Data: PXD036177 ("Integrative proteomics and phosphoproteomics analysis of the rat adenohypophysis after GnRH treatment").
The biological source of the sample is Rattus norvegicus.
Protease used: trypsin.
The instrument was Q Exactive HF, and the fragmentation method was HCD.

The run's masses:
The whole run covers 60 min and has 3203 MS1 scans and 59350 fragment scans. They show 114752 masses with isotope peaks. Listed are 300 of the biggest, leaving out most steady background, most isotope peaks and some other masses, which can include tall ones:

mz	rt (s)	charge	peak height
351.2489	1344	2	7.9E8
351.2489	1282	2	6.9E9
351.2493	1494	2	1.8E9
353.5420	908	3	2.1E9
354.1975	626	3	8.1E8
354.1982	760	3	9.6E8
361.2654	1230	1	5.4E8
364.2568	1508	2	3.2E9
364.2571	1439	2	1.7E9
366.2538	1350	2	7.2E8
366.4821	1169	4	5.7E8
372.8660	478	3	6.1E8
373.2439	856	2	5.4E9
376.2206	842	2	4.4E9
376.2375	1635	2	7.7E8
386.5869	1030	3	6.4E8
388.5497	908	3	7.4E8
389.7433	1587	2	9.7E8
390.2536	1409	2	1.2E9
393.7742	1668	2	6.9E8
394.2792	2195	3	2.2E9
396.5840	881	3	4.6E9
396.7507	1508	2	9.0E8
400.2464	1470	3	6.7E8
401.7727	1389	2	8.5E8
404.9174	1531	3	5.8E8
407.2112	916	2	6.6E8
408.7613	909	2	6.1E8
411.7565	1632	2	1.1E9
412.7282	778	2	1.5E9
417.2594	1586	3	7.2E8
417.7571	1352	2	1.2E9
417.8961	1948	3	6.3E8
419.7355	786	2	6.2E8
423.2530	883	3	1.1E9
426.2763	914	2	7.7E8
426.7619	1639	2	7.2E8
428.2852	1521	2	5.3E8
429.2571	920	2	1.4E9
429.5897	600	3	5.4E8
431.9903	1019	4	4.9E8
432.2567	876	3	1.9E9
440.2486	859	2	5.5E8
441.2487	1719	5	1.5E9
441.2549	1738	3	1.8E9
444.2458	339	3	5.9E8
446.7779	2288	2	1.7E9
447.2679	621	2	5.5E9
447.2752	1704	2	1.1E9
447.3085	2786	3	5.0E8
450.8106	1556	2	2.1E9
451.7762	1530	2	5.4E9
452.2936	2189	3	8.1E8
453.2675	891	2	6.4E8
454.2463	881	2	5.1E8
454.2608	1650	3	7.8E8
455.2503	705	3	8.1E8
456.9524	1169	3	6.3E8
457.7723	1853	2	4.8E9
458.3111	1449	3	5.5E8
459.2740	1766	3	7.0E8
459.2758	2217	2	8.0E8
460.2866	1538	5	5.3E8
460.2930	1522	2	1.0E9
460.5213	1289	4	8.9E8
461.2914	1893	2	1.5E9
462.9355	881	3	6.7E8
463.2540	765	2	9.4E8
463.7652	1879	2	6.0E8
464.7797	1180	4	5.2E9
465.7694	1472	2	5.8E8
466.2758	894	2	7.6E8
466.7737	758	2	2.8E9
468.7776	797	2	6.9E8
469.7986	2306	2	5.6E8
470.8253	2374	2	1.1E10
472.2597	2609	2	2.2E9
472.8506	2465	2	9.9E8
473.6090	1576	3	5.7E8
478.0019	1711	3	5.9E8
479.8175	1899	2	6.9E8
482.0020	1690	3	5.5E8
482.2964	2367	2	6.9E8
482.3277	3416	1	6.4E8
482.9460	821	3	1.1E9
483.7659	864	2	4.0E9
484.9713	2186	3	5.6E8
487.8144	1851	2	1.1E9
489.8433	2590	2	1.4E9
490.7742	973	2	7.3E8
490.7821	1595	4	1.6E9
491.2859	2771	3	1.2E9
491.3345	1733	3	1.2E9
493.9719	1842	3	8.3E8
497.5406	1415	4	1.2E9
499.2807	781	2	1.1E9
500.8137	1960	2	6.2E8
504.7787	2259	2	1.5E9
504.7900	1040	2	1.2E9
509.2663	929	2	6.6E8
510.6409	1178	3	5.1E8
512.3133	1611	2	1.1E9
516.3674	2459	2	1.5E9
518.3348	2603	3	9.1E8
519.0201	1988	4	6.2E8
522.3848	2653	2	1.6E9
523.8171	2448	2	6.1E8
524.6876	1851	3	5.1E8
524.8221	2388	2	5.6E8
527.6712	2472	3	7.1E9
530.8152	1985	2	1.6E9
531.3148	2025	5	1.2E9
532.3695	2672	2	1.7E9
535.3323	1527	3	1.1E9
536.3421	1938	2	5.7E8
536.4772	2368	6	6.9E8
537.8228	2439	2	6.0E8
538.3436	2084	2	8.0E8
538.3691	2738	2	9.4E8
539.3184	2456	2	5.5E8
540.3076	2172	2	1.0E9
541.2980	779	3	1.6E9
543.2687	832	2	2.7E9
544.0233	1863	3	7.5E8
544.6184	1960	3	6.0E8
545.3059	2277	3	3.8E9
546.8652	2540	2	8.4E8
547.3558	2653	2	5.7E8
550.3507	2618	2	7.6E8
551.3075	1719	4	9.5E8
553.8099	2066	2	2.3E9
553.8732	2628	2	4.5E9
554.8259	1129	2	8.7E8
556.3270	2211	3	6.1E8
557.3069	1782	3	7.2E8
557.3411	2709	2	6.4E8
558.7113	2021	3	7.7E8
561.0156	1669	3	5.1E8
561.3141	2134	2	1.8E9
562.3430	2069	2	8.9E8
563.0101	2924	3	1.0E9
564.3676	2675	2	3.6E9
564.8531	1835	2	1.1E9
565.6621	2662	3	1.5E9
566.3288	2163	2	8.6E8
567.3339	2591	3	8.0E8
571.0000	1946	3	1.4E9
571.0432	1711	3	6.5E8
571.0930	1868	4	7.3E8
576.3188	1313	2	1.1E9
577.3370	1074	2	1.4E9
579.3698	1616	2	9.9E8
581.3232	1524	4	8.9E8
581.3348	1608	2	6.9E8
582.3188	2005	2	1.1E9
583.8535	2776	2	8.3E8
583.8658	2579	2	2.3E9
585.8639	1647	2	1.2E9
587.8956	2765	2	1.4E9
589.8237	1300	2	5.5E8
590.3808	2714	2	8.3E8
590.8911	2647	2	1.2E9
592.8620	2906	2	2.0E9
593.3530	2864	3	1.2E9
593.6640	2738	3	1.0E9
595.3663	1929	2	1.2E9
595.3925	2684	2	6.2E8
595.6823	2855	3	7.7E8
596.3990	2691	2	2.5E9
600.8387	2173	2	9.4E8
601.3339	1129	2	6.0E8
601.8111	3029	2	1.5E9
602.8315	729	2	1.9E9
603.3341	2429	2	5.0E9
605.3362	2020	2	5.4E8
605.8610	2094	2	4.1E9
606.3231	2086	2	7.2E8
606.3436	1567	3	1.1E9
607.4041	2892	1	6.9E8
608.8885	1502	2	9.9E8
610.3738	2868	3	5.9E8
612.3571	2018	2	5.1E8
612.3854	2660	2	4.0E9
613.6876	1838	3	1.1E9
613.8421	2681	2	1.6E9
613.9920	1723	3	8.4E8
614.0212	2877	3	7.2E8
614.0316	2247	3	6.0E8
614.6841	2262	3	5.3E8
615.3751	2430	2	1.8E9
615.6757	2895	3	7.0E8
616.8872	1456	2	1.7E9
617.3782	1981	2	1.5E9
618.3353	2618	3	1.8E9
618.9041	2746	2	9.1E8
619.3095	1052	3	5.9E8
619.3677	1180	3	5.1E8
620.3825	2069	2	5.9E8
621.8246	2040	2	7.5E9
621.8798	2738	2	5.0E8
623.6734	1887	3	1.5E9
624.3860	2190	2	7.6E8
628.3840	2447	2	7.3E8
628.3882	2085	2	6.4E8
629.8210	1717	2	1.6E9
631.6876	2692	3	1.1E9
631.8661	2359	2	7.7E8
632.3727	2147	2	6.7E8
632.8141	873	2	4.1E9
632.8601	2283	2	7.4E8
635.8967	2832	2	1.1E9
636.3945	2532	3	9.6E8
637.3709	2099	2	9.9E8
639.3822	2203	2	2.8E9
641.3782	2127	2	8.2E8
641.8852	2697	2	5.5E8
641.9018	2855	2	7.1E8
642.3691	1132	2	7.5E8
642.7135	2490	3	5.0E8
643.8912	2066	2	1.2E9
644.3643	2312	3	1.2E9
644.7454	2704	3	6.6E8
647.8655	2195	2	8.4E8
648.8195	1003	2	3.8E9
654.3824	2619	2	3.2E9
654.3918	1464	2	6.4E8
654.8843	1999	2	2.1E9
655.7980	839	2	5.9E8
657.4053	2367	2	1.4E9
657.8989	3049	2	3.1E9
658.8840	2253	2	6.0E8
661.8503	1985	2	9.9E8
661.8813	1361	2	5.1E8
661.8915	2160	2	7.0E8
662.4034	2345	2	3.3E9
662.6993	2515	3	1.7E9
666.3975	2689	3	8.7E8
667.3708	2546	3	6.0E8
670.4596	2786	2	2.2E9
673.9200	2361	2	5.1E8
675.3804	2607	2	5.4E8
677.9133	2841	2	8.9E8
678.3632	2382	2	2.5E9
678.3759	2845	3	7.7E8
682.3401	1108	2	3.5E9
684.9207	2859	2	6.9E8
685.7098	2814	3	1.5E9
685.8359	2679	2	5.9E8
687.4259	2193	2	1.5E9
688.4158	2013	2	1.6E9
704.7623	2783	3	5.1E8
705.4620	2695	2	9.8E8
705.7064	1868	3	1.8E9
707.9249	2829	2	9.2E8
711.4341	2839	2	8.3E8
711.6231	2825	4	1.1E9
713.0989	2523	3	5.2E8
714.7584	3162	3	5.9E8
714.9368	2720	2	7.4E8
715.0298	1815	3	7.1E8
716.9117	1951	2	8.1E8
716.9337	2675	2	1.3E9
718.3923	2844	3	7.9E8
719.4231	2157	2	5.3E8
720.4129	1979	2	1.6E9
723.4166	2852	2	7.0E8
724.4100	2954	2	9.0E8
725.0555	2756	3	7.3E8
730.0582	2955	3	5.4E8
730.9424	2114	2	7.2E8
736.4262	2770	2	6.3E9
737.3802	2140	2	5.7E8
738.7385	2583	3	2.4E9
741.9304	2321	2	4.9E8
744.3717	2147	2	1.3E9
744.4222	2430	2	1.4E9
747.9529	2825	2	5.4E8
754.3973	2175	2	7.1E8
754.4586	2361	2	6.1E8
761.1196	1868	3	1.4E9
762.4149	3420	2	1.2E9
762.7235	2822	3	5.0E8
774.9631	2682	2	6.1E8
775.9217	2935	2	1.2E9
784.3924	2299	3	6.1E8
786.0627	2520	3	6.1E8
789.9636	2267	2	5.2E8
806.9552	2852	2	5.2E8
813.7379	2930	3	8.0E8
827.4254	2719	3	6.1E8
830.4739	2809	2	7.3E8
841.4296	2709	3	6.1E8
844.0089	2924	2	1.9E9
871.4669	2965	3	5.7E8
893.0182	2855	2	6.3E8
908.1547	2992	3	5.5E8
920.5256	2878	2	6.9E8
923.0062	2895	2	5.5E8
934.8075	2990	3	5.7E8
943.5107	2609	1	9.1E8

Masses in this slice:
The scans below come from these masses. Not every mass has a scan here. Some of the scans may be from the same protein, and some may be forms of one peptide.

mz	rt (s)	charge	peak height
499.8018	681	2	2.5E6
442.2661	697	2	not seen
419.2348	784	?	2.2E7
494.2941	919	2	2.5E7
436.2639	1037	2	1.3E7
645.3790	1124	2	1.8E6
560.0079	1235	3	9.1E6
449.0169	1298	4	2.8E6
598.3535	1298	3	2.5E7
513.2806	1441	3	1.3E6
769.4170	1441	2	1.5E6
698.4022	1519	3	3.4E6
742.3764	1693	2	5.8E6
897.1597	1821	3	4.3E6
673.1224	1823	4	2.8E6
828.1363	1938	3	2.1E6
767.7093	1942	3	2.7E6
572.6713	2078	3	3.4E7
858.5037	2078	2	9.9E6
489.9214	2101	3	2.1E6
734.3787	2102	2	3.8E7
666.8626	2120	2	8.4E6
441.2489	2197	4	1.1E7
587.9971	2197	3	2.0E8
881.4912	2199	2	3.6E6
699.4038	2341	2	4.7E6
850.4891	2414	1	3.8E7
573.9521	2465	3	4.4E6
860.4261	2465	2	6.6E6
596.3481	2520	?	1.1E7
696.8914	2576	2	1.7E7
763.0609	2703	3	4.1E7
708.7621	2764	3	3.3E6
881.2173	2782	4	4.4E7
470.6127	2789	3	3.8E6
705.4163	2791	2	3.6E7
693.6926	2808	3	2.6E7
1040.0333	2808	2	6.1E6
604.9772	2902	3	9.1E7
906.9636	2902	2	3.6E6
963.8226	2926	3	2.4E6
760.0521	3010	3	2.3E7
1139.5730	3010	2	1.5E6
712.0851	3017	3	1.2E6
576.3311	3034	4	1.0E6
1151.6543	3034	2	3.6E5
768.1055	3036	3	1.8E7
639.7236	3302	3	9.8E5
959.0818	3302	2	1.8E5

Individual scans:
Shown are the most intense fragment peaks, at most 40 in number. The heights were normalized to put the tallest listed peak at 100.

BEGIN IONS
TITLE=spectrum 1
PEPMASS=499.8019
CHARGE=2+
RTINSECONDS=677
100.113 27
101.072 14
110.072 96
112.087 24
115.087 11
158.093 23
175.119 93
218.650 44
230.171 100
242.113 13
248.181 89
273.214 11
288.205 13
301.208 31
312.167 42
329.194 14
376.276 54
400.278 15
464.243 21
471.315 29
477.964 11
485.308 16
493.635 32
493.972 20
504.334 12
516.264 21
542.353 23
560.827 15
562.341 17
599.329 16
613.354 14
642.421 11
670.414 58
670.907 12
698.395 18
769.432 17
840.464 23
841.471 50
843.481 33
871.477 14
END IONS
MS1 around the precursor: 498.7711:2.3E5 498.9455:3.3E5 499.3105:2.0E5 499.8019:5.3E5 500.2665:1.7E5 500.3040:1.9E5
Peak labels: 175.119 is y1 +R | 329.194 is y3 +PG | 599.329 is y6 +AAQ | 698.395 is y7 +V | 301.208 is b1 +(tmt)-A | 400.278 is b2 +V | 471.315 is b3 +A | 542.353 is b4 +A | 670.414 is b5 +Q | 158.093 is y1-17 | 312.167 is y3-17 | 273.214 is a1 | 642.421 is a5 | 101.072 is immonium Q | 112.087 is immonium R-17 | 230.171 is intact tag
Top candidate: (tmt)-AVAAQPGR
Assignment confidence: 0.99

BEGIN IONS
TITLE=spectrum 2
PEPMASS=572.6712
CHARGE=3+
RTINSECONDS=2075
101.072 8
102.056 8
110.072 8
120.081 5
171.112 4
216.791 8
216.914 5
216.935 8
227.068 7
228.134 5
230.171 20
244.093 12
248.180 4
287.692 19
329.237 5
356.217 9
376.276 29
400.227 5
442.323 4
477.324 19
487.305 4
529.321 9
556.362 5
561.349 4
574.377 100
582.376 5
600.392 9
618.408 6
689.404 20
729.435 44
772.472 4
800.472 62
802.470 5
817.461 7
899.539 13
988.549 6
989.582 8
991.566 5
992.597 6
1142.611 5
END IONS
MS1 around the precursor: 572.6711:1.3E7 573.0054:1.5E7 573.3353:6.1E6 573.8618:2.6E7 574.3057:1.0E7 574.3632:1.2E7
Peak labels: 376.276 is y1 +K(tmt) | 477.324 is y2 +T | 574.377 is y3 +P | 287.692 is y3^2 | 689.404 is y4 +D | 817.461 is y5 +Q | 329.237 is b1 +(tmt)-V | 442.323 is b2 +L | 600.392 is b4 +GT | 729.435 is b5 +E | 800.472 is b6 +A | 899.539 is b7 +V | 556.362 is y3-18 | 400.227 is y5-18^2 | 582.376 is b4-18 | 772.472 is a6 | 171.112 is internal-LG | 228.134 is internal-VQ | 244.093 is internal-QD | 101.072 is immonium Q | 102.056 is immonium E | 230.171 is intact tag
Top candidate: (tmt)-VLGTEAVQDPTK(tmt)
Assignment confidence: 0.99

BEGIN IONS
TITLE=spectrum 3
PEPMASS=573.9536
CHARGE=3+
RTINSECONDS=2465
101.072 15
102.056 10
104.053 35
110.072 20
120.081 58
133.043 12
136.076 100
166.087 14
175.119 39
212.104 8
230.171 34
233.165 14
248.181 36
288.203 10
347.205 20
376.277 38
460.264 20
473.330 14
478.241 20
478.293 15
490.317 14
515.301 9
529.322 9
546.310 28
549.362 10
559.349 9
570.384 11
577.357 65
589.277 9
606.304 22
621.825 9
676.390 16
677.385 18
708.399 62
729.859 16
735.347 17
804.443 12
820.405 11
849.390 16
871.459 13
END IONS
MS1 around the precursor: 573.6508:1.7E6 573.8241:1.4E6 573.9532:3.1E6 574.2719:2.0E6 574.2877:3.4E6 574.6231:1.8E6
Peak labels: 175.119 is y1 +R | 347.205 is y3 +AT | 478.241 is y4 +M | 606.304 is y5 +Q | 735.347 is y6 +E | 849.390 is y7 +N | 478.293 is b2 +(tmt)-FT | 577.357 is b3 +V | 708.399 is b4 +M | 871.459 is b5 +Y | 589.277 is y5-17 | 559.349 is b3-18 | 549.362 is a3 | 101.072 is immonium Q | 102.056 is immonium E | 104.053 is immonium M | 120.081 is immonium F | 136.076 is immonium Y | 230.171 is intact tag
Top candidate: (tmt)-FTVMYNEQMATR
Assignment confidence: 0.99

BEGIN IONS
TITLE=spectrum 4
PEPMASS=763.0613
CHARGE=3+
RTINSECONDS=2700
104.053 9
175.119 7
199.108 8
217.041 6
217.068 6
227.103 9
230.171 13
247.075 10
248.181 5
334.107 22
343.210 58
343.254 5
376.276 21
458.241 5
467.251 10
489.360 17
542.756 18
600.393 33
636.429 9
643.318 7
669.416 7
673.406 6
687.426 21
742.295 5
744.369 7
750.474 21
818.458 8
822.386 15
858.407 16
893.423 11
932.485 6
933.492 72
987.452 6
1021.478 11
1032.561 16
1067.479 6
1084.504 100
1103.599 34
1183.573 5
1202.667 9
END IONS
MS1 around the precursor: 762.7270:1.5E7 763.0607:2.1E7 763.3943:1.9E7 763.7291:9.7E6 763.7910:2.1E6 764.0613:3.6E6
Peak labels: 376.276 is y1 +K(tmt) | 489.360 is y2 +L | 636.429 is y3 +F | 750.474 is y4 +N | 822.386 is b5 | 893.423 is b6 +A | 1021.478 is b7 +Q | 230.171 is intact tag
Top candidate: (tmt)-SFENDAQSSDNINFLK(tmt)
Assignment confidence: 0.90
Further peaks fit a co-eluting peptide: (tmt)-LSGISMDVAVPENTGQDPAR/3 at m/z 762.72, with 175.119 is y1 | 343.210 is y3 | 600.393 is b4 | 643.318 is y6 | 687.426 is b5 | 744.369 is y7 | 858.407 is y8 | 933.492 is b7 | 987.452 is y9 | 1032.561 is b8 | 1084.504 is y10 | 1103.599 is b9 | 1183.573 is y11 | 1202.667 is b10

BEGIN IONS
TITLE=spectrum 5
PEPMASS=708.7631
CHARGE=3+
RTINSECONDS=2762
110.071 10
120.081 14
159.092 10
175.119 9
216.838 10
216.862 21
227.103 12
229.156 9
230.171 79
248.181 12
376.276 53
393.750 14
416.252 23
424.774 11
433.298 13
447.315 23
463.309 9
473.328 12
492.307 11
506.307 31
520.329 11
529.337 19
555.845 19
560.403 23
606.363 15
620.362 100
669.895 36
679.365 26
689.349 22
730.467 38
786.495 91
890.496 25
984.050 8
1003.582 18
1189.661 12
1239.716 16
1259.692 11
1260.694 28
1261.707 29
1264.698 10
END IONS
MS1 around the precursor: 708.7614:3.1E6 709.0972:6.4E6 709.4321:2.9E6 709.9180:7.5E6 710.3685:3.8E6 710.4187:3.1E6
Peak labels: 376.276 is y1 +K(tmt) | 447.315 is y2 +A | 560.403 is y3 +L | 786.495 is y5 +PE | 393.750 is y5^2 | 424.774 is b3^2 +(tmt)-K(tmt)NF | 506.307 is b4^2 +Y | 555.845 is b5^2 +V | 1239.716 is b6 +E | 620.362 is b6^2 | 669.895 is b7^2 +V | 227.103 is internal-PE | 120.081 is immonium F | 230.171 is intact tag
Top candidate: (tmt)-K(tmt)NFYVEVPELAK(tmt)
Assignment confidence: 0.99

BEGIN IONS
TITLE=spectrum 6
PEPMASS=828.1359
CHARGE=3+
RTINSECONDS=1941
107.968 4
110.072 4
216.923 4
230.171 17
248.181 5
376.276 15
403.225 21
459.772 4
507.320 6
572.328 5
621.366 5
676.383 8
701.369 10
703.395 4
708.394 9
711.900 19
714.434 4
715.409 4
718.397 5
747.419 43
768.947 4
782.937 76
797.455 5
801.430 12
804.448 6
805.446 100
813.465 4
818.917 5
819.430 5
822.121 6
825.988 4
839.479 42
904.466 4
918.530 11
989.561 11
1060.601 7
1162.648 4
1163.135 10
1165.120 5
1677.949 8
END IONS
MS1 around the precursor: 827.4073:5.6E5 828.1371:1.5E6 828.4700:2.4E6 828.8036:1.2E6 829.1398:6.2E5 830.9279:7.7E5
Peak labels: 376.276 is y1 +K(tmt) | 507.320 is y2 +M | 621.366 is y3 +N | 708.394 is y4 +S | 805.446 is y5 +P | 403.225 is y5^2 | 918.530 is y6 +L | 459.772 is y6^2 | 989.561 is y7 +A | 1060.601 is y8 +A | 676.383 is b11^2 | 711.900 is b12^2 +A | 747.419 is b13^2 +A | 782.937 is b14^2 +A | 1677.949 is b15 +L | 839.479 is b15^2 | 703.395 is b12-17^2 | 822.121 is p-18^3 | 230.171 is intact tag
Top candidate: (tmt)-ATPRPTPVNSTAAALPSNMK(tmt)
Assignment confidence: 0.90

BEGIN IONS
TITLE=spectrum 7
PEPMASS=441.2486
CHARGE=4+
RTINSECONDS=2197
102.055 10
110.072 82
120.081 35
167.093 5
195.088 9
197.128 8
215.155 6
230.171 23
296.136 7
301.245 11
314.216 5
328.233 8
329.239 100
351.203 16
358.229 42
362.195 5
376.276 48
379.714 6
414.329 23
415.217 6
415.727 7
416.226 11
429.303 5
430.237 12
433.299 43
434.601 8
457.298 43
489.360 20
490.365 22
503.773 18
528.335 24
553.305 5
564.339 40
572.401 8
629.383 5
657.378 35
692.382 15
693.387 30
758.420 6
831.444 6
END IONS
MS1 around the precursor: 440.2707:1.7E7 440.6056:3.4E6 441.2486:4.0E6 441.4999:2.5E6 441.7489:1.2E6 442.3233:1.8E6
Peak labels: 376.276 is y1 +K(tmt) | 433.299 is y2 +G | 564.339 is y3 +M | 351.203 is y4^2 +H | 758.420 is y5 +G | 379.714 is y5^2 | 430.237 is y6^2 +T | 503.773 is y7^2 +F | 553.305 is y8^2 +V | 358.229 is b1 +(tmt)-Q | 457.298 is b2 +V | 528.335 is b3 +A | 657.378 is b4 +E | 429.303 is a2 | 629.383 is a4 | 167.093 is internal-GH-28 | 195.088 is internal-GH | 296.136 is internal-TGH | 102.055 is immonium E | 110.072 is immonium H | 120.081 is immonium F | 230.171 is intact tag
Top candidate: (tmt)-QVAEVFTGHMGK(tmt)
Assignment confidence: 0.99

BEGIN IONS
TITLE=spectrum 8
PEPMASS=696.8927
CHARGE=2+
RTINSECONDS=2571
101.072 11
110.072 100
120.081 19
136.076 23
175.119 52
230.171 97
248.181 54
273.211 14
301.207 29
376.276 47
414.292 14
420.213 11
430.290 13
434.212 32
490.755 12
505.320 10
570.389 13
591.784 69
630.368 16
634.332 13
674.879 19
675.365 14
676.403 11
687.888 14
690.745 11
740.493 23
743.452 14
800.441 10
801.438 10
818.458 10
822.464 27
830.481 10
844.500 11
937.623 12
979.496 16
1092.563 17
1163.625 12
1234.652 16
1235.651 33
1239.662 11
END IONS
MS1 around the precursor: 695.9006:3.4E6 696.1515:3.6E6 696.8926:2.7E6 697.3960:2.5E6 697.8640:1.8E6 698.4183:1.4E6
Peak labels: 175.119 is y1 +R | 979.496 is y8 | 301.207 is b1 +(tmt)-A | 414.292 is b2 +L | 630.368 is b4 +SE | 743.452 is b5 +L | 844.500 is b6 +T | 273.211 is a1 | 687.888 is p-18^2 | 230.171 is intact tag
Top candidate: (tmt)-ALSELTTC(cam)LR
Assignment confidence: 0.99

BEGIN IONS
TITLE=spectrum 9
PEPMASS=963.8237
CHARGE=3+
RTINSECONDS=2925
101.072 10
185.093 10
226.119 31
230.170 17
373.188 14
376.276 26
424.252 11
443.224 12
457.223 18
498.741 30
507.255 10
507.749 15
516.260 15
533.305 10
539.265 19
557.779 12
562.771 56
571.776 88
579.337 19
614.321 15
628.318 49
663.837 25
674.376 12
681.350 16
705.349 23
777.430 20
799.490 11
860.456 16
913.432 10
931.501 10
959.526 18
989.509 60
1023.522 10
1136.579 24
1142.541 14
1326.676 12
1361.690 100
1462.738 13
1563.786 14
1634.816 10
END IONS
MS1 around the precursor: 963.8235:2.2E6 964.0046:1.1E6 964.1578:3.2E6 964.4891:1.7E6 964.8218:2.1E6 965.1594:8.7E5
Peak labels: 579.337 is y5 | 1023.522 is y9 | 674.376 is b4 | 860.456 is b5 +W | 959.526 is b6 +V | 101.072 is immonium Q | 230.170 is intact tag
Top candidate: (tmt)-VDMVWVVGGSSVYQEAMNQPGHLR picked at isotope +1
Assignment confidence: 0.60
Could also be: none of these (0.40)

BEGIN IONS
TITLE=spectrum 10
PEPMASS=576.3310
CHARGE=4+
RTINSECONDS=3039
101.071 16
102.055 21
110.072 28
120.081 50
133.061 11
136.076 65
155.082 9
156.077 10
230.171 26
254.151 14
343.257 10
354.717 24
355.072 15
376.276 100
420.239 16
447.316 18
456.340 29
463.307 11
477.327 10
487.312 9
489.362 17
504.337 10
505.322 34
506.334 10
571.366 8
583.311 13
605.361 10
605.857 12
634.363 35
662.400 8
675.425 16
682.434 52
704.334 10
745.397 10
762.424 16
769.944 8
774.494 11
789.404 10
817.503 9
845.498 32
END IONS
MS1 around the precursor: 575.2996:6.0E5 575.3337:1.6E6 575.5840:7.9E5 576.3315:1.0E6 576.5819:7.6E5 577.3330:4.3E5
Peak labels: 376.276 is y1 +K(tmt) | 505.322 is y2 +E | 634.363 is y3 +E | 762.424 is y4 +Q | 343.257 is b1 +(tmt)-L | 456.340 is b2 +L | 682.434 is b4 +PE | 845.498 is b5 +Y | 487.312 is y2-18 | 745.397 is y4-17 | 817.503 is a5 | 155.082 is internal-PG | 254.151 is internal-PGV | 583.311 is internal-PGVLSE | 101.071 is immonium Q | 102.055 is immonium E | 136.076 is immonium Y | 230.171 is intact tag
Top candidate: (tmt)-LLPEYPGVLSEIQEEK(tmt)
Assignment confidence: 0.99

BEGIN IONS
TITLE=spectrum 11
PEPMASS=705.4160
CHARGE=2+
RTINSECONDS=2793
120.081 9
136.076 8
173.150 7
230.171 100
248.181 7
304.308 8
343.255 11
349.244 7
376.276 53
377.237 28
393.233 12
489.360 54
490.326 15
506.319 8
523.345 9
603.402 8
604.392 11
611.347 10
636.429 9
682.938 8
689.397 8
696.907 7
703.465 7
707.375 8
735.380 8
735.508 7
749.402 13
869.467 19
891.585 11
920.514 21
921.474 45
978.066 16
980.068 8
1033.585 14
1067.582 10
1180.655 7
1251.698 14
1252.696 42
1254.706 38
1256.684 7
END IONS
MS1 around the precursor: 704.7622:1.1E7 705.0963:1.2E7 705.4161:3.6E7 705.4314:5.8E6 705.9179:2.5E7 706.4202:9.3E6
Peak labels: 376.276 is y1 +K(tmt) | 489.360 is y2 +I | 604.392 is y3 +D | 703.465 is y4 +V | 920.514 is y6 +GC(cam) | 1033.585 is y7 +L | 377.237 is b1 +(tmt)-F | 490.326 is b2 +L | 707.375 is b4 +GC(cam) | 921.474 is b6 +VD | 349.244 is a1 | 696.907 is p-17^2 | 120.081 is immonium F | 230.171 is intact tag
Top candidate: (tmt)-FLGC(cam)VDIK(tmt)
Assignment confidence: 0.99

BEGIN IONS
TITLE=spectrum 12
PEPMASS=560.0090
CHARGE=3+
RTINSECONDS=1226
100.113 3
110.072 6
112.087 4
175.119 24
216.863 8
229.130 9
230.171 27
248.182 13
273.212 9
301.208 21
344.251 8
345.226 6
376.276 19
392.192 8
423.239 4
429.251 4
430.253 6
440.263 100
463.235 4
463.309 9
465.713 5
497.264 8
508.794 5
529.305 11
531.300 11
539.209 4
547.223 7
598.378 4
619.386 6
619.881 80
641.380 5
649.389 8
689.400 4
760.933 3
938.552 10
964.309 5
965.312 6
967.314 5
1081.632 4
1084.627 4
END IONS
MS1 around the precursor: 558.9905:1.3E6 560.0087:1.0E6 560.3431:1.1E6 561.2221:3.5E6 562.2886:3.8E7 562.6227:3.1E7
Peak labels: 175.119 is y1 +R | 440.263 is y4 +PPA | 301.208 is b1 +(tmt)-A | 598.378 is b4 +PVT | 619.881 is b8^2 | 229.130 is y2-17 | 423.239 is y4-17 | 273.212 is a1 | 641.380 is internal-PAK(tmt)D | 112.087 is immonium R-17 | 230.171 is intact tag
Top candidate: (tmt)-APVTPAK(tmt)DPPAR
Assignment confidence: 0.90

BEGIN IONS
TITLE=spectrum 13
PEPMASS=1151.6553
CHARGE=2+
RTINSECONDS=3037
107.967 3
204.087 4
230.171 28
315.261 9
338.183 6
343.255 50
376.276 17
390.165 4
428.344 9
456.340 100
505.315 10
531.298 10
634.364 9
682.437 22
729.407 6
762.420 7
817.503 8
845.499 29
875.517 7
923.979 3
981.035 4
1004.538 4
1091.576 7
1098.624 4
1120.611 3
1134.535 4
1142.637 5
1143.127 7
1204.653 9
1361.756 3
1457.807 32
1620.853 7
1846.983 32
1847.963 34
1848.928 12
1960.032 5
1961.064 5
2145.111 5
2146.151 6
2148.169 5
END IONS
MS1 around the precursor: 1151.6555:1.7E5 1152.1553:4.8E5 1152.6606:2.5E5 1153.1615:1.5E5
Same neutral mass as scan 10, in a different charge state and at about the same time. Recurring here: scan 10's b1, b2, b4, b5, y1, y2, y3 and y4.
Peak labels: 376.276 is y1 +K(tmt) | 505.315 is y2 +E | 634.364 is y3 +E | 762.420 is y4 +Q | 875.517 is y5 +I | 1004.538 is y6 +E | 1091.576 is y7 +S | 1204.653 is y8 +L | 1457.807 is y11 +PGV | 729.407 is y11^2 | 1620.853 is y12 +Y | 1846.983 is y14 +PE | 923.979 is y14^2 | 1960.032 is y15 +L | 343.255 is b1 +(tmt)-L | 456.340 is b2 +L | 682.437 is b4 +PE | 845.499 is b5 +Y | 1098.624 is b8 +PGV | 315.261 is a1 | 428.344 is a2 | 817.503 is a5 | 1142.637 is p-18^2 | 1143.127 is p-17^2 | 390.165 is internal-PEY | 230.171 is intact tag
Top candidate: (tmt)-LLPEYPGVLSEIQEEK(tmt)
Assignment confidence: 0.99

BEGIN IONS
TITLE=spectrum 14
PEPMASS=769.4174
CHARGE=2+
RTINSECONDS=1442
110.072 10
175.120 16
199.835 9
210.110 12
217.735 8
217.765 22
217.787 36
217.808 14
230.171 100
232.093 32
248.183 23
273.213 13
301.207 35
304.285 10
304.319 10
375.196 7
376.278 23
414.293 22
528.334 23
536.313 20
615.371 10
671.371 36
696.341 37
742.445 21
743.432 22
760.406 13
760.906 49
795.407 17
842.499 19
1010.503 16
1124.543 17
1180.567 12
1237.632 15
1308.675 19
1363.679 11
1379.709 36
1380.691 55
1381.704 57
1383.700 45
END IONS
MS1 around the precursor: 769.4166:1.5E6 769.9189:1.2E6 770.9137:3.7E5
Peak labels: 376.278 is y1 +K(tmt) | 536.313 is y2 +C(cam) | 696.341 is y3 +C(cam) | 795.407 is y4 +V | 1010.503 is y6 +SQ | 1124.543 is y7 +N | 1237.632 is y8 +L | 301.207 is b1 +(tmt)-A | 414.293 is b2 +L | 528.334 is b3 +N | 615.371 is b4 +S | 743.432 is b5 +Q | 842.499 is b6 +V | 273.213 is a1 | 760.406 is p-18^2 | 760.906 is p-17^2 | 230.171 is intact tag
Top candidate: (tmt)-ALNSQVC(cam)C(cam)K(tmt)
Assignment confidence: 0.99

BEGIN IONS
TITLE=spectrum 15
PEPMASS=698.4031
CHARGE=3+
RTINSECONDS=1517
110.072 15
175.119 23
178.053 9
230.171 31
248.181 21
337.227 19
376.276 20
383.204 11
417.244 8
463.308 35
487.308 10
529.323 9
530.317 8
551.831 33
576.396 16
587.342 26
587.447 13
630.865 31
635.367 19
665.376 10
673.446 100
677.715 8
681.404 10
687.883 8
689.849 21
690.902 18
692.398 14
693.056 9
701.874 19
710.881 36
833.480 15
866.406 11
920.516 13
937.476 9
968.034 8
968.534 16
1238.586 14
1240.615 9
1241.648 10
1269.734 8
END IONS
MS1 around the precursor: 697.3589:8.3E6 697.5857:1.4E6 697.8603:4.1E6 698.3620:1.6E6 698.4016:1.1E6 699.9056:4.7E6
Peak labels: 376.276 is y1 +K(tmt) | 463.308 is y2 +S | 576.396 is y3 +L | 673.446 is y4 +P | 337.227 is y4^2 | 833.480 is y5 +C(cam) | 417.244 is y5^2 | 920.516 is y6 +S | 487.308 is b5^2 | 551.831 is b6^2 +E | 630.865 is b8^2 +AS | 710.881 is b9^2 +C(cam) | 701.874 is b9-18^2 | 692.398 is p-18^3 | 230.171 is intact tag
Top candidate: (tmt)-K(tmt)PTSTEASC(cam)PLSK(tmt)
Assignment confidence: 0.99

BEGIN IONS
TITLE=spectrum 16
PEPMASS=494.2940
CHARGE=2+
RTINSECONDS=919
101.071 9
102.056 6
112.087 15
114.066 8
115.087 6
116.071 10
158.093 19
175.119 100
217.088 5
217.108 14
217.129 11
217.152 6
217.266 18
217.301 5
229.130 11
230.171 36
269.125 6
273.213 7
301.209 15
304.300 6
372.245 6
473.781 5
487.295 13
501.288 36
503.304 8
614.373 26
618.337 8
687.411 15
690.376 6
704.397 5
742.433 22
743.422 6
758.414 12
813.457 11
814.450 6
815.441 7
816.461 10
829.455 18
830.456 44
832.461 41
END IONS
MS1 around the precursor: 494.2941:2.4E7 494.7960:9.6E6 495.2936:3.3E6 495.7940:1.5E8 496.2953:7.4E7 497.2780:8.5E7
Peak labels: 175.119 is y1 +R | 487.295 is y4 +LQA | 301.209 is b1 +(tmt)-A | 372.245 is b2 +A | 501.288 is b3 +E | 614.373 is b4 +L | 742.433 is b5 +Q | 158.093 is y1-17 | 229.130 is y2-17 | 273.213 is a1 | 101.071 is immonium Q | 102.056 is immonium E | 112.087 is immonium R-17 | 230.171 is intact tag
Top candidate: (tmt)-AAELQAR
Assignment confidence: 0.95

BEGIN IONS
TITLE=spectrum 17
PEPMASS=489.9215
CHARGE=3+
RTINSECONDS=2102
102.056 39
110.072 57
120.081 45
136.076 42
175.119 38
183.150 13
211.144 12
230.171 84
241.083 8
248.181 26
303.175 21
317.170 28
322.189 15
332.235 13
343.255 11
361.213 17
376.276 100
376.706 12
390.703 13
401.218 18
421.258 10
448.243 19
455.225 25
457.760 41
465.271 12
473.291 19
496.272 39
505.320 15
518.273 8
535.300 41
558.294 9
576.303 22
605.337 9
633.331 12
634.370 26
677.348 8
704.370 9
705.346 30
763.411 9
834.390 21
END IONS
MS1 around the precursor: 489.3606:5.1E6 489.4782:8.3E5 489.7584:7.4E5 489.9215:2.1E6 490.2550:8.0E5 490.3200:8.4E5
Peak labels: 175.119 is y1 +R | 322.189 is y2 +F | 421.258 is y3 +V | 535.300 is y4 +N | 634.370 is y5 +V | 763.411 is y6 +E | 361.213 is b1 +(tmt)-M | 448.243 is b2 +S | 576.303 is b3 +Q | 705.346 is b4 +E | 834.390 is b5 +E | 518.273 is y4-17 | 558.294 is b3-18 | 677.348 is a4 | 102.056 is immonium E | 120.081 is immonium F | 230.171 is intact tag
Top candidate: (tmt)-MSQEEVNVFR
Assignment confidence: 0.99

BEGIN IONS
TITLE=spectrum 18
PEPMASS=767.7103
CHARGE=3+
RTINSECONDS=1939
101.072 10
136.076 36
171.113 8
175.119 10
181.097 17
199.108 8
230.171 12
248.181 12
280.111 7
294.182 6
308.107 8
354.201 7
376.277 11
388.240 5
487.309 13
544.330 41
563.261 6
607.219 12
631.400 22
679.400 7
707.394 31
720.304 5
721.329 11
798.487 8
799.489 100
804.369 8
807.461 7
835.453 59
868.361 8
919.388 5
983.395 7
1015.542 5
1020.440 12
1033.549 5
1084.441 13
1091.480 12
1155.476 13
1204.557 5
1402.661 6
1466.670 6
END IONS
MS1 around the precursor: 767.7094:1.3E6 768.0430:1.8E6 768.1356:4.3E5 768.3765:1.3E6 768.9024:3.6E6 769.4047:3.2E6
Peak labels: 175.119 is y1 +R | 563.261 is y4 +MQE | 721.329 is y6 +GT | 868.361 is y7 +M(ox) | 983.395 is y8 +D | 1084.441 is y9 +T | 1155.476 is y10 +A | 1466.670 is y13 +PTL | 388.240 is b2 +(tmt)-SA | 487.309 is b3 +V | 544.330 is b4 +G | 707.394 is b5 +Y | 835.453 is b6 +Q | 1033.549 is b8 +PT | 804.369 is y7-64 | 1020.440 is y9-64 | 1091.480 is y10-64 | 1204.557 is y11-64 | 1402.661 is y13-64 | 1015.542 is b8-18 | 679.400 is a5 | 807.461 is a6 | 171.113 is internal-AV | 181.097 is internal-PT-18 | 199.108 is internal-PT | 101.072 is immonium Q | 136.076 is immonium Y | 230.171 is intact tag
Top candidate: (tmt)-SAVGYQPTLATDM(ox)GTMQER
Assignment confidence: 0.98

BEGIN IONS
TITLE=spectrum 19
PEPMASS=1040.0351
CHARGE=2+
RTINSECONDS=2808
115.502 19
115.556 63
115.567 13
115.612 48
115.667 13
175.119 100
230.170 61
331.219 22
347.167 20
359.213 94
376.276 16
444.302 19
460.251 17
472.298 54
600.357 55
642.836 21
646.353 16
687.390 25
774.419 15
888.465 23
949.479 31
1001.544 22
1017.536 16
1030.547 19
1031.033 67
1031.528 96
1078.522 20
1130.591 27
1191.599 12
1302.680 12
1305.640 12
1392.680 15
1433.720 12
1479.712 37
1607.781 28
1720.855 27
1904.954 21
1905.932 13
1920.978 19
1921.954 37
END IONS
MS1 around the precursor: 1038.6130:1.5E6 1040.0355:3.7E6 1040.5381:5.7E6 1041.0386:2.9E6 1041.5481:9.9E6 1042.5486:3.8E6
Peak labels: 175.119 is y1 +R | 347.167 is y3 +GD | 460.251 is y4 +I | 646.353 is y6 +SV | 949.479 is y9 +TAM | 1078.522 is y10 +E | 1191.599 is y11 +L | 1305.640 is y12 +N | 1392.680 is y13 +S | 1479.712 is y14 +S | 1607.781 is y15 +Q | 1720.855 is y16 +I | 359.213 is b1 +(tmt)-E | 472.298 is b2 +I | 600.357 is b3 +Q | 687.390 is b4 +S | 774.419 is b5 +S | 888.465 is b6 +N | 1001.544 is b7 +L | 1130.591 is b8 +E | 1302.680 is b10 +TA | 1433.720 is b11 +M | 1904.954 is b16 | 331.219 is a1 | 444.302 is a2 | 1031.033 is p-18^2 | 1031.528 is p-17^2 | 230.170 is intact tag
Top candidate: (tmt)-EIQSSNLETAMSVIGDR
Assignment confidence: 0.99

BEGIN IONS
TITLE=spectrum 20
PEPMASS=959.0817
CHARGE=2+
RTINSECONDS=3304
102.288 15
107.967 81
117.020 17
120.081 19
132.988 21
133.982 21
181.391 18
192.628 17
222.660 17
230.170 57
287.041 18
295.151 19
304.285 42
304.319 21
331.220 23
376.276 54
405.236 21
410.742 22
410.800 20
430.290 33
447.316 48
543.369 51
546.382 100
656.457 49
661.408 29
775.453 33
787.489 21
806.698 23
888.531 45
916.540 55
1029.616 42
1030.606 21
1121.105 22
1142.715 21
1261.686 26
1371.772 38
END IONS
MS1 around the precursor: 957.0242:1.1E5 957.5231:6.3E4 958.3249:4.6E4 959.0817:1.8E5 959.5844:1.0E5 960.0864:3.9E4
Peak labels: 376.276 is y1 +K(tmt) | 447.316 is y2 +A | 546.382 is y3 +V | 661.408 is y4 +N(deam) | 775.453 is y5 +N | 888.531 is y6 +I | 1261.686 is y9 +MEL | 331.220 is b1 +(tmt)-T | 430.290 is b2 +V | 543.369 is b3 +L | 656.457 is b4 +I | 787.489 is b5 +M | 916.540 is b6 +E | 1029.616 is b7 +L | 1142.715 is b8 +I | 1371.772 is b10 +NN(deam) | 230.170 is intact tag
Top candidate: (tmt)-TVLIMELINN(deam)VAK(tmt)
Assignment confidence: 0.99

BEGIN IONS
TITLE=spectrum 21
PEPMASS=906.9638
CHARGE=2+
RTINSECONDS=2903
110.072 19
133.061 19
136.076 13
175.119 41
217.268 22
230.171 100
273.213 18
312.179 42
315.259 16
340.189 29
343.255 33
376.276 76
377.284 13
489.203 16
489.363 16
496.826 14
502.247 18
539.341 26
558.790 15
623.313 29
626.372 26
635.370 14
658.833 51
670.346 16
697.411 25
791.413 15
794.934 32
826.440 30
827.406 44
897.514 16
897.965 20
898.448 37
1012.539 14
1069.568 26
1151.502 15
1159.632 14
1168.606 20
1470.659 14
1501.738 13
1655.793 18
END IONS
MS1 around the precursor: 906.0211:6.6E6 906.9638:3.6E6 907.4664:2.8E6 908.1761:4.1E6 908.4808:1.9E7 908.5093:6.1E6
Peak labels: 175.119 is y1 +R | 312.179 is y2 +H | 1470.659 is y11 | 343.255 is b1 +(tmt)-L | 635.370 is b3 +YE | 1501.738 is b10 | 315.259 is a1 | 897.965 is p-18^2 | 898.448 is p-17^2 | 110.072 is immonium H | 136.076 is immonium Y | 230.171 is intact tag
Top candidate: (tmt)-LYENFISEFEHR
Assignment confidence: 0.90
Further peaks fit a co-eluting peptide: (tmt)-ASSQSTDPLEAMAMGSVEASYK(tmt)/3 at m/z 906.79, with 376.276 is y1 | 539.341 is y2 | 626.372 is y3 | 697.411 is y4 | 791.413 is b6 | 1069.568 is y8

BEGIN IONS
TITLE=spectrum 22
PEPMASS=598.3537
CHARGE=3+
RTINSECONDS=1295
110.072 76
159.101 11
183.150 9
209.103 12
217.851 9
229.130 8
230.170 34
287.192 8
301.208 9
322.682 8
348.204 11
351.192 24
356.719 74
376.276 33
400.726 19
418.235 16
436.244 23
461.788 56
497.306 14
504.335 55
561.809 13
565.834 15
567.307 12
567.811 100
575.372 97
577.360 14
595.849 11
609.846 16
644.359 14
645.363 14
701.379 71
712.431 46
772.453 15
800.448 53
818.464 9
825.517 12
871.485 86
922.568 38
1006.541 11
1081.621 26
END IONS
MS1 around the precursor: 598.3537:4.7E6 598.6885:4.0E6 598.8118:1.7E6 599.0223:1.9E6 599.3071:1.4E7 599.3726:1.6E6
Peak labels: 376.276 is y1 +K(tmt) | 504.335 is y2 +Q | 575.372 is y3 +A | 712.431 is y4 +H | 356.719 is y4^2 | 825.517 is y5 +L | 922.568 is y6 +P | 461.788 is y6^2 | 497.306 is y7^2 +A | 301.208 is b1 +(tmt)-A | 644.359 is b5 | 701.379 is b6 +G | 800.448 is b7 +V | 871.485 is b8 +A | 1081.621 is b10 +PL | 609.846 is b11^2 +H | 645.363 is b12^2 +A | 348.204 is y4-17^2 | 772.453 is a7 | 209.103 is internal-HA | 110.072 is immonium H | 230.170 is intact tag
Top candidate: (tmt)-AASGQGVAPLHAQK(tmt)
Assignment confidence: 0.99

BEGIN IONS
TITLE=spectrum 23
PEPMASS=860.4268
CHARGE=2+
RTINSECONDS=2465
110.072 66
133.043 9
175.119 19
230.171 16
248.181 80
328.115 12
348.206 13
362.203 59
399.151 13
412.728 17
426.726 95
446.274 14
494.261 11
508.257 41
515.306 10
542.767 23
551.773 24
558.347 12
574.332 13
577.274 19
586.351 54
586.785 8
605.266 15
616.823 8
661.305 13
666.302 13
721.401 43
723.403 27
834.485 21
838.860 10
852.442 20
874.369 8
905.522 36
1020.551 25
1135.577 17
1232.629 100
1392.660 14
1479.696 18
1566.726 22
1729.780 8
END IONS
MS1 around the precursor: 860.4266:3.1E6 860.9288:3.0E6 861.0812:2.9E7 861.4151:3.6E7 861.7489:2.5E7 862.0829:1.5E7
Peak labels: 175.119 is y1 +R | 230.171 is intact tag
Top candidate: (tmt)-FTVMYNEQMATR
Assignment confidence: 0.60
Could also be: none of these (0.40)

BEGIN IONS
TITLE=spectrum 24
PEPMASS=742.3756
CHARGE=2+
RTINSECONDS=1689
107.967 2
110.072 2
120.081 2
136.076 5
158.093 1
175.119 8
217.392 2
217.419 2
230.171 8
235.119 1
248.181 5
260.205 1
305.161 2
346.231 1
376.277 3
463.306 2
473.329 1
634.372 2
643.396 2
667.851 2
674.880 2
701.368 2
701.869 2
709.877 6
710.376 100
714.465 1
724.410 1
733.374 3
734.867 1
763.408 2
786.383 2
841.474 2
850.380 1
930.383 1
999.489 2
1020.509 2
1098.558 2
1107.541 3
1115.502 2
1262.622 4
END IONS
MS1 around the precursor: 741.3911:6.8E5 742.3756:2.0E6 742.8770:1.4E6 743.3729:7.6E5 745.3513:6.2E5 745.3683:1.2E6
Against scan 17, this peptide measures about 15.99 Da heavier. Recurring here: scan 17's y1, y5 and y6. Shifted by that mass: that scan's b5 to 850.380.
Peak labels: 175.119 is y1 +R | 634.372 is y5 | 763.408 is y6 +E | 1020.509 is y8 +QE | 1107.541 is y9 +S | 850.380 is b5 | 158.093 is y1-17 | 305.161 is y2-17 | 786.383 is b5-64 | 999.489 is b7-64 | 1098.558 is b8-64 | 710.376 is p-64^2 | 733.374 is p-18^2 | 120.081 is immonium F | 230.171 is intact tag
Top candidate: (tmt)-M(ox)SQEEVNVFR
Assignment confidence: 0.90

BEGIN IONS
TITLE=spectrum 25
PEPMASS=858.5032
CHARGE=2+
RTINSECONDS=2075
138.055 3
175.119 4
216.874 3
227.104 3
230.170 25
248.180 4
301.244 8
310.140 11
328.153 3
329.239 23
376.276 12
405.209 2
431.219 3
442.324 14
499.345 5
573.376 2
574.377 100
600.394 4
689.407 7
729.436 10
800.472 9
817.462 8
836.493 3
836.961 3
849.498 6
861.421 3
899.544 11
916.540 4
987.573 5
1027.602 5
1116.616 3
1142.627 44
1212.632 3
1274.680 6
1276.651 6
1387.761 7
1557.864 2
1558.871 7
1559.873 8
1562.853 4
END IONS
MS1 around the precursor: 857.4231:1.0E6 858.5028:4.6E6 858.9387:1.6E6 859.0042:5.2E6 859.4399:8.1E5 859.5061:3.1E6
The same neutral mass as scan 2, in a different charge state and at about the same time. The peaks in common include scan 2's b4, b5, b6, b7, y1, y3, y4 and y5.
Peak labels: 376.276 is y1 +K(tmt) | 574.377 is y3 +PT | 689.407 is y4 +D | 817.462 is y5 +Q | 916.540 is y6 +V | 987.573 is y7 +A | 1116.616 is y8 +E | 1274.680 is y10 +GT | 1387.761 is y11 +L | 329.239 is b1 +(tmt)-V | 442.324 is b2 +L | 499.345 is b3 +G | 600.394 is b4 +T | 729.436 is b5 +E | 800.472 is b6 +A | 899.544 is b7 +V | 1027.602 is b8 +Q | 1142.627 is b9 +D | 301.244 is a1 | 849.498 is p-18^2 | 230.170 is intact tag
Top candidate: (tmt)-VLGTEAVQDPTK(tmt)
Assignment confidence: 0.99

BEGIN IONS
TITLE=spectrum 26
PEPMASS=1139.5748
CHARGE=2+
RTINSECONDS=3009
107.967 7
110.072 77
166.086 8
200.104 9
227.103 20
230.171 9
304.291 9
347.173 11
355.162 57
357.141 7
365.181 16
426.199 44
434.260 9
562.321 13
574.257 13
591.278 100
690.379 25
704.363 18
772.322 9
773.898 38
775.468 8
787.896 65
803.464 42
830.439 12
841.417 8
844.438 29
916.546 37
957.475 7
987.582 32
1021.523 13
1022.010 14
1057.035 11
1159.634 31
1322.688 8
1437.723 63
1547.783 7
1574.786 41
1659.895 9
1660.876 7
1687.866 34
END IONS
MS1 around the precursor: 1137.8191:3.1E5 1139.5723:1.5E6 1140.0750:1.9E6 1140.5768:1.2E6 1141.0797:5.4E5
Peak labels: 166.086 is y1 +F | 365.181 is y3 +QA | 591.278 is y5 +PE | 704.363 is y6 +L | 841.417 is y7 +H | 434.260 is b2 +(tmt)-GF | 562.321 is b3 +Q | 690.379 is b4 +Q | 803.464 is b5 +I | 916.546 is b6 +L | 987.582 is b7 +A | 1159.634 is b9 +GD | 1322.688 is b10 +Y | 1437.723 is b11 +D | 1574.786 is b12 +H | 787.896 is b12^2 | 1687.866 is b13 +L | 844.438 is b13^2 | 1021.523 is b16^2 +PEQ | 1057.035 is b17^2 +A | 347.173 is y3-18 | 574.257 is y5-17 | 775.468 is a5 | 200.104 is internal-QA | 227.103 is internal-PE | 355.162 is internal-PEQ | 426.199 is internal-PEQA | 110.072 is immonium H | 230.171 is intact tag
Top candidate: (tmt)-GFQQILAGDYDHLPEQAF
Assignment confidence: 0.99

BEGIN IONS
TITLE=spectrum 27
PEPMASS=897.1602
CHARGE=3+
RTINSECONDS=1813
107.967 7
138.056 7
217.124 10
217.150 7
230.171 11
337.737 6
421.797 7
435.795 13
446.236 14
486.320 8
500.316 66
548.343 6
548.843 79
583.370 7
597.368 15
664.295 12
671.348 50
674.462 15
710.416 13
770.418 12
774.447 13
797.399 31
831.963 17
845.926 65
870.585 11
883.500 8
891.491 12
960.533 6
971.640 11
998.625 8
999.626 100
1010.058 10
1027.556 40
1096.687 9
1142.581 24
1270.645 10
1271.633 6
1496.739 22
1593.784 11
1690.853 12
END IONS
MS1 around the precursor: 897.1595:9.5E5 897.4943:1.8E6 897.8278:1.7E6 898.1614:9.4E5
Peak labels: 446.236 is y4 | 671.348 is y6 +PQ | 770.418 is y7 +V | 883.500 is y8 +I | 1027.556 is y10 +GS | 1142.581 is y11 +N(deam) | 1270.645 is y12 +Q | 1496.739 is y14 +PE | 1593.784 is y15 +P | 797.399 is y15^2 | 1690.853 is y16 +P | 845.926 is y16^2 | 674.462 is b2 +(tmt)-SK(tmt) | 337.737 is b2^2 | 870.585 is b4 +PV | 435.795 is b4^2 | 999.626 is b5 +E | 500.316 is b5^2 | 1096.687 is b6 +P | 548.843 is b6^2 | 597.368 is b7^2 +P | 710.416 is b9^2 +PE | 774.447 is b10^2 +Q | 831.963 is b11^2 +N(deam) | 960.533 is b14^2 +GSI | 1010.058 is b15^2 +V | 891.491 is p-17^3 | 664.295 is internal-PPPEQN(deam) | 230.171 is intact tag
Top candidate: (tmt)-SK(tmt)PVEPPPEQN(deam)GSIVPQPSSR
Assignment confidence: 0.99

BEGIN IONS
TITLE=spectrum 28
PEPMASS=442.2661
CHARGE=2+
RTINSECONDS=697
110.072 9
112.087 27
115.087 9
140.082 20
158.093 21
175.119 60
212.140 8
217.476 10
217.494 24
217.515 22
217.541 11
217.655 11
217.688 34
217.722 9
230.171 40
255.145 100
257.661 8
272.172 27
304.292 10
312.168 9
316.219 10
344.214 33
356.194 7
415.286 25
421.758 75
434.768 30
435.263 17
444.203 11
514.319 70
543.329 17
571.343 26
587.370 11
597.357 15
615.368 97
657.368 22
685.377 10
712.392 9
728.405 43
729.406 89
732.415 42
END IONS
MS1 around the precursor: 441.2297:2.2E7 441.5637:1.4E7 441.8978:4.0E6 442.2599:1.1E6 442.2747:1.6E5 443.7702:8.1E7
Peak labels: no ion series assigned
Top candidate: unidentified

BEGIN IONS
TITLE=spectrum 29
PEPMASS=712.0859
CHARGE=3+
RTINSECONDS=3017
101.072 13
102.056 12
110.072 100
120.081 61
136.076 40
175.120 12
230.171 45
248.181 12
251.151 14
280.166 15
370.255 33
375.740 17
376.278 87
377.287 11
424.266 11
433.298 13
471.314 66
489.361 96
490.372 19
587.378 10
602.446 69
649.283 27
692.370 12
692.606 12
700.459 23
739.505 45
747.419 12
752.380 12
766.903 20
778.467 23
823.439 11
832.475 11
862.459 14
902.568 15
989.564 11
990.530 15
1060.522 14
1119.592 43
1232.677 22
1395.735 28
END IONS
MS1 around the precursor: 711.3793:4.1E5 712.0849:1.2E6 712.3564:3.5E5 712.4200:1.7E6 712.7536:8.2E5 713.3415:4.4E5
Peak labels: 376.278 is y1 +K(tmt) | 489.361 is y2 +I | 602.446 is y3 +L | 739.505 is y4 +H | 370.255 is y4^2 | 902.568 is y5 +Y | 832.475 is y12^2 | 471.314 is b3 +(tmt)-GLA | 778.467 is b6 +PD(-h2o)L | 1119.592 is b9 +PED | 1232.677 is b10 +L | 1395.735 is b11 +Y | 766.903 is b12^2 +H | 823.439 is b13^2 +L | 251.151 is internal-HL | 649.283 is internal-PD(-h2o)LPED | 102.056 is immonium E | 110.072 is immonium H | 136.076 is immonium Y | 230.171 is intact tag
Top candidate: (tmt)-GLAPD(-h2o)LPEDLYHLIK(tmt)
Assignment confidence: 0.80
Could also be: none of these (0.20)

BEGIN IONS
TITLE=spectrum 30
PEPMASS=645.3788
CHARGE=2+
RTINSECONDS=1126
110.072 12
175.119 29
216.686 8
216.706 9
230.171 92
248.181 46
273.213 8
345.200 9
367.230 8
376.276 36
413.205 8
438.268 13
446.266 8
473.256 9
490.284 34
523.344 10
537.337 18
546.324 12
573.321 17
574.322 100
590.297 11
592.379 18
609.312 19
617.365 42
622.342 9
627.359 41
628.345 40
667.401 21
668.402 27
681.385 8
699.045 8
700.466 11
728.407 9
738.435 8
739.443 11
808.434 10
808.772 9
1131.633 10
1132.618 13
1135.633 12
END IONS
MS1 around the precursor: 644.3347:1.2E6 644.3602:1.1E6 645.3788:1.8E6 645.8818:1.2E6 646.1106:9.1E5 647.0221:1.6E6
Peak labels: 376.276 is y1 +K(tmt) | 700.466 is y4 +PVQ | 345.200 is b1 +(tmt)-D | 590.297 is b4 +SAS | 230.171 is intact tag
Top candidate: (tmt)-DSASPVQK(tmt)
Assignment confidence: 0.90

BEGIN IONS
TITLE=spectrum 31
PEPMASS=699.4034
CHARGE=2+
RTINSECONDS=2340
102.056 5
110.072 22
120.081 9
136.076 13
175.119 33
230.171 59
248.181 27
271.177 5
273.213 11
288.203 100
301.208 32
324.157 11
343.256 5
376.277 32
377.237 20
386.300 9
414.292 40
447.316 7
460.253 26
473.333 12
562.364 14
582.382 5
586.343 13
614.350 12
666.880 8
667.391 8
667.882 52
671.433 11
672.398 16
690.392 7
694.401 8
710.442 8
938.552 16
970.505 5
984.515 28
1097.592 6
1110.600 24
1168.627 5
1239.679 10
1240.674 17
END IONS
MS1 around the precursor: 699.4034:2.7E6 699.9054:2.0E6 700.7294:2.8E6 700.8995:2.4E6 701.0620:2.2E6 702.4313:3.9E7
Peak labels: 175.119 is y1 +R | 288.203 is y2 +L | 460.253 is y4 +GD | 984.515 is y9 | 1097.592 is y10 +L | 301.208 is b1 +(tmt)-A | 414.292 is b2 +L | 582.382 is b4 +PA | 710.442 is b5 +Q | 938.552 is b7 +LD | 1110.600 is b9 +GD | 271.177 is y2-17 | 273.213 is a1 | 386.300 is a2 | 690.392 is p-18^2 | 230.171 is intact tag
Top candidate: (tmt)-ALPAQLDGDLR
Assignment confidence: 0.99

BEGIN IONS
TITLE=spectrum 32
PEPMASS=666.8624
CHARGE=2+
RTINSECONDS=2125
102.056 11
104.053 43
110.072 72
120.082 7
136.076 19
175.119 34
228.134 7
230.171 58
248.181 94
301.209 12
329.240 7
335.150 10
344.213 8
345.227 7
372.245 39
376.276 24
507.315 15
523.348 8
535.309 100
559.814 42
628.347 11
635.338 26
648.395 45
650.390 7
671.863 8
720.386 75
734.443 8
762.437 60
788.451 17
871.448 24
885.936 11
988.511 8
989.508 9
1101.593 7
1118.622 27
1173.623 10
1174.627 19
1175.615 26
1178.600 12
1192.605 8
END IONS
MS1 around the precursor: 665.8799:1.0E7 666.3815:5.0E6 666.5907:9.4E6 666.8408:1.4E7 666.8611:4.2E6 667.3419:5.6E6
Peak labels: 175.119 is y1 +R | 345.227 is y3 +LG | 989.508 is y8 | 344.213 is b1 +(tmt)-N | 988.511 is b6 | 1101.593 is b7 +L | 102.056 is immonium E | 230.171 is intact tag
Top candidate: (tmt)-NIEC(cam)IELGR
Assignment confidence: 0.90

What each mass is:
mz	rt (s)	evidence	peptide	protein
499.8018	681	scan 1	(tmt)-AVAAQPGR	Kat5
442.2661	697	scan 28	unknown	-
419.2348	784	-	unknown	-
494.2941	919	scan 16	(tmt)-AAELQAR	Prpf3
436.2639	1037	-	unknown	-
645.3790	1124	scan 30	(tmt)-DSASPVQK(tmt)	Tcof1
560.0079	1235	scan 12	(tmt)-APVTPAK(tmt)DPPAR	Tcof1
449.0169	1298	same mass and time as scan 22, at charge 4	(tmt)-AASGQGVAPLHAQK(tmt)	Tcof1
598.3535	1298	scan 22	(tmt)-AASGQGVAPLHAQK(tmt)	Tcof1
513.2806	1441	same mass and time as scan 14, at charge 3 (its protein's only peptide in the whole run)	(tmt)-ALNSQVC(cam)C(cam)K(tmt)	Hcfc2 (rests on one peptide)
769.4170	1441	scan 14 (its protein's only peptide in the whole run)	(tmt)-ALNSQVC(cam)C(cam)K(tmt)	Hcfc2 (rests on one peptide)
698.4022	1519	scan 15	(tmt)-K(tmt)PTSTEASC(cam)PLSK(tmt)	Inppl1
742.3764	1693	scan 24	(tmt)-M(ox)SQEEVNVFR	Ddx46
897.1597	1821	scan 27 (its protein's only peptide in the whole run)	(tmt)-SK(tmt)PVEPPPEQN(deam)GSIVPQPSSR	Snap29 (rests on one peptide)
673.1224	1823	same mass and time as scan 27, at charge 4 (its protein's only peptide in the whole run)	(tmt)-SK(tmt)PVEPPPEQN(deam)GSIVPQPSSR	Snap29 (rests on one peptide)
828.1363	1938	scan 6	(tmt)-ATPRPTPVNSTAAALPSNMK(tmt)	Tcof1
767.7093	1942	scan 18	(tmt)-SAVGYQPTLATDM(ox)GTMQER	Atp5f1b
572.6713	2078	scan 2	(tmt)-VLGTEAVQDPTK(tmt)	Prpf3
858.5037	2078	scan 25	(tmt)-VLGTEAVQDPTK(tmt)	Prpf3
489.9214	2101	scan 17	(tmt)-MSQEEVNVFR	Ddx46
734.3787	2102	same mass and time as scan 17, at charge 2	(tmt)-MSQEEVNVFR	Ddx46
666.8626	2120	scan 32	(tmt)-NIEC(cam)IELGR	Kat5
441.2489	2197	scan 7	(tmt)-QVAEVFTGHMGK(tmt)	Atp5f1b
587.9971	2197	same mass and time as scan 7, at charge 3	(tmt)-QVAEVFTGHMGK(tmt)	Atp5f1b
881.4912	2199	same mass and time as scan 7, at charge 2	(tmt)-QVAEVFTGHMGK(tmt)	Atp5f1b
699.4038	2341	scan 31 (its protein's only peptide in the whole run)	(tmt)-ALPAQLDGDLR	Neurl1 (rests on one peptide)
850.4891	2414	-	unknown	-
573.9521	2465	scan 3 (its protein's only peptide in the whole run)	(tmt)-FTVMYNEQMATR	Mettl7a (rests on one peptide)
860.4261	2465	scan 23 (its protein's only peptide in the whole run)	(tmt)-FTVMYNEQMATR (uncertain)	Mettl7a, if the peptide is right (rests on one peptide)
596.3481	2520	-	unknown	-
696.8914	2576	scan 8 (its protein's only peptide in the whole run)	(tmt)-ALSELTTC(cam)LR	Stim2 (rests on one peptide)
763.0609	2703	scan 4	(tmt)-SFENDAQSSDNINFLK(tmt)	Inppl1
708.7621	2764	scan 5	(tmt)-K(tmt)NFYVEVPELAK(tmt)	Ddx46
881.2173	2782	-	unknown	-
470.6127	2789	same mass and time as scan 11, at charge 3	(tmt)-FLGC(cam)VDIK(tmt)	Psmd13
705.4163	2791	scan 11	(tmt)-FLGC(cam)VDIK(tmt)	Psmd13
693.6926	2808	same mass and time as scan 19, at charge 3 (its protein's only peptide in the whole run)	(tmt)-EIQSSNLETAMSVIGDR	Hypk (rests on one peptide)
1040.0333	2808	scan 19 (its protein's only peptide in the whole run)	(tmt)-EIQSSNLETAMSVIGDR	Hypk (rests on one peptide)
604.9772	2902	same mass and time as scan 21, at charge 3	(tmt)-LYENFISEFEHR	Psmd13
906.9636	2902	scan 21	(tmt)-LYENFISEFEHR	Psmd13
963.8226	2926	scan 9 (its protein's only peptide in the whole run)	(tmt)-VDMVWVVGGSSVYQEAMNQPGHLR picked at isotope +1 (uncertain)	Dhfr, if the peptide is right (rests on one peptide)
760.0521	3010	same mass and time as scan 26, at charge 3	(tmt)-GFQQILAGDYDHLPEQAF	Atp5f1b
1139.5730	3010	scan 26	(tmt)-GFQQILAGDYDHLPEQAF	Atp5f1b
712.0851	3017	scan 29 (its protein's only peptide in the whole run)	(tmt)-GLAPD(-h2o)LPEDLYHLIK(tmt) (uncertain)	Rps13, if the peptide is right (rests on one peptide)
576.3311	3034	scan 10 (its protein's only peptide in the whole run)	(tmt)-LLPEYPGVLSEIQEEK(tmt)	Dhfr (rests on one peptide)
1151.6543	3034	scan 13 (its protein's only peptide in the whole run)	(tmt)-LLPEYPGVLSEIQEEK(tmt)	Dhfr (rests on one peptide)
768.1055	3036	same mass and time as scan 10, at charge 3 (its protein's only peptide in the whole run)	(tmt)-LLPEYPGVLSEIQEEK(tmt)	Dhfr (rests on one peptide)
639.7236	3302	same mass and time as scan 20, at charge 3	(tmt)-TVLIMELINN(deam)VAK(tmt)	Atp5f1b
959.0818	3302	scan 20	(tmt)-TVLIMELINN(deam)VAK(tmt)	Atp5f1b

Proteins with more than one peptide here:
- Scans 1 and 32: 2 peptides of Histone acetyltransferase KAT5 (Kat5, Q99MK2). These scans cover residues 179-186 and 231-239 of its 513 residues.
- Scans 2, 16 and 25: 2 peptides of U4/U6 small nuclear ribonucleoprotein Prp3 (Prpf3, A0A8I6GK69). These scans cover residues 206-212 and 484-495 of its 683 residues.
- Scans 4 and 15: 2 peptides of Phosphatidylinositol 3,4,5-trisphosphate 5-phosphatase 2 (Inppl1, Q9WVR3). These scans cover residues 781-796 and 919-931 of its 1257 residues.
- Scans 5, 17 and 24: 2 peptides of Probable ATP-dependent RNA helicase DDX46 (Ddx46, Q62780). These scans cover residues 333-354 of its 1032 residues.
- Scans 6, 12, 22 and 30: 4 peptides of Treacle ribosome biogenesis factor 1 (Tcof1, D4A206). These scans cover residues 102-121, 221-232, 626-639 and 1337-1344 of its 1357 residues.
- Scans 7, 18, 20 and 26: 4 peptides of ATP synthase F(1) complex catalytic subunit beta, mitochondrial (Atp5f1b, P10719). These scans cover residues 213-225, 327-345, 469-480 and 490-507 of its 529 residues.
- Scans 11 and 21: 2 peptides of 26S proteasome non-ATPase regulatory subunit 13 (Psmd13, B0BN93). These scans cover residues 59-70 and 179-186 of its 376 residues.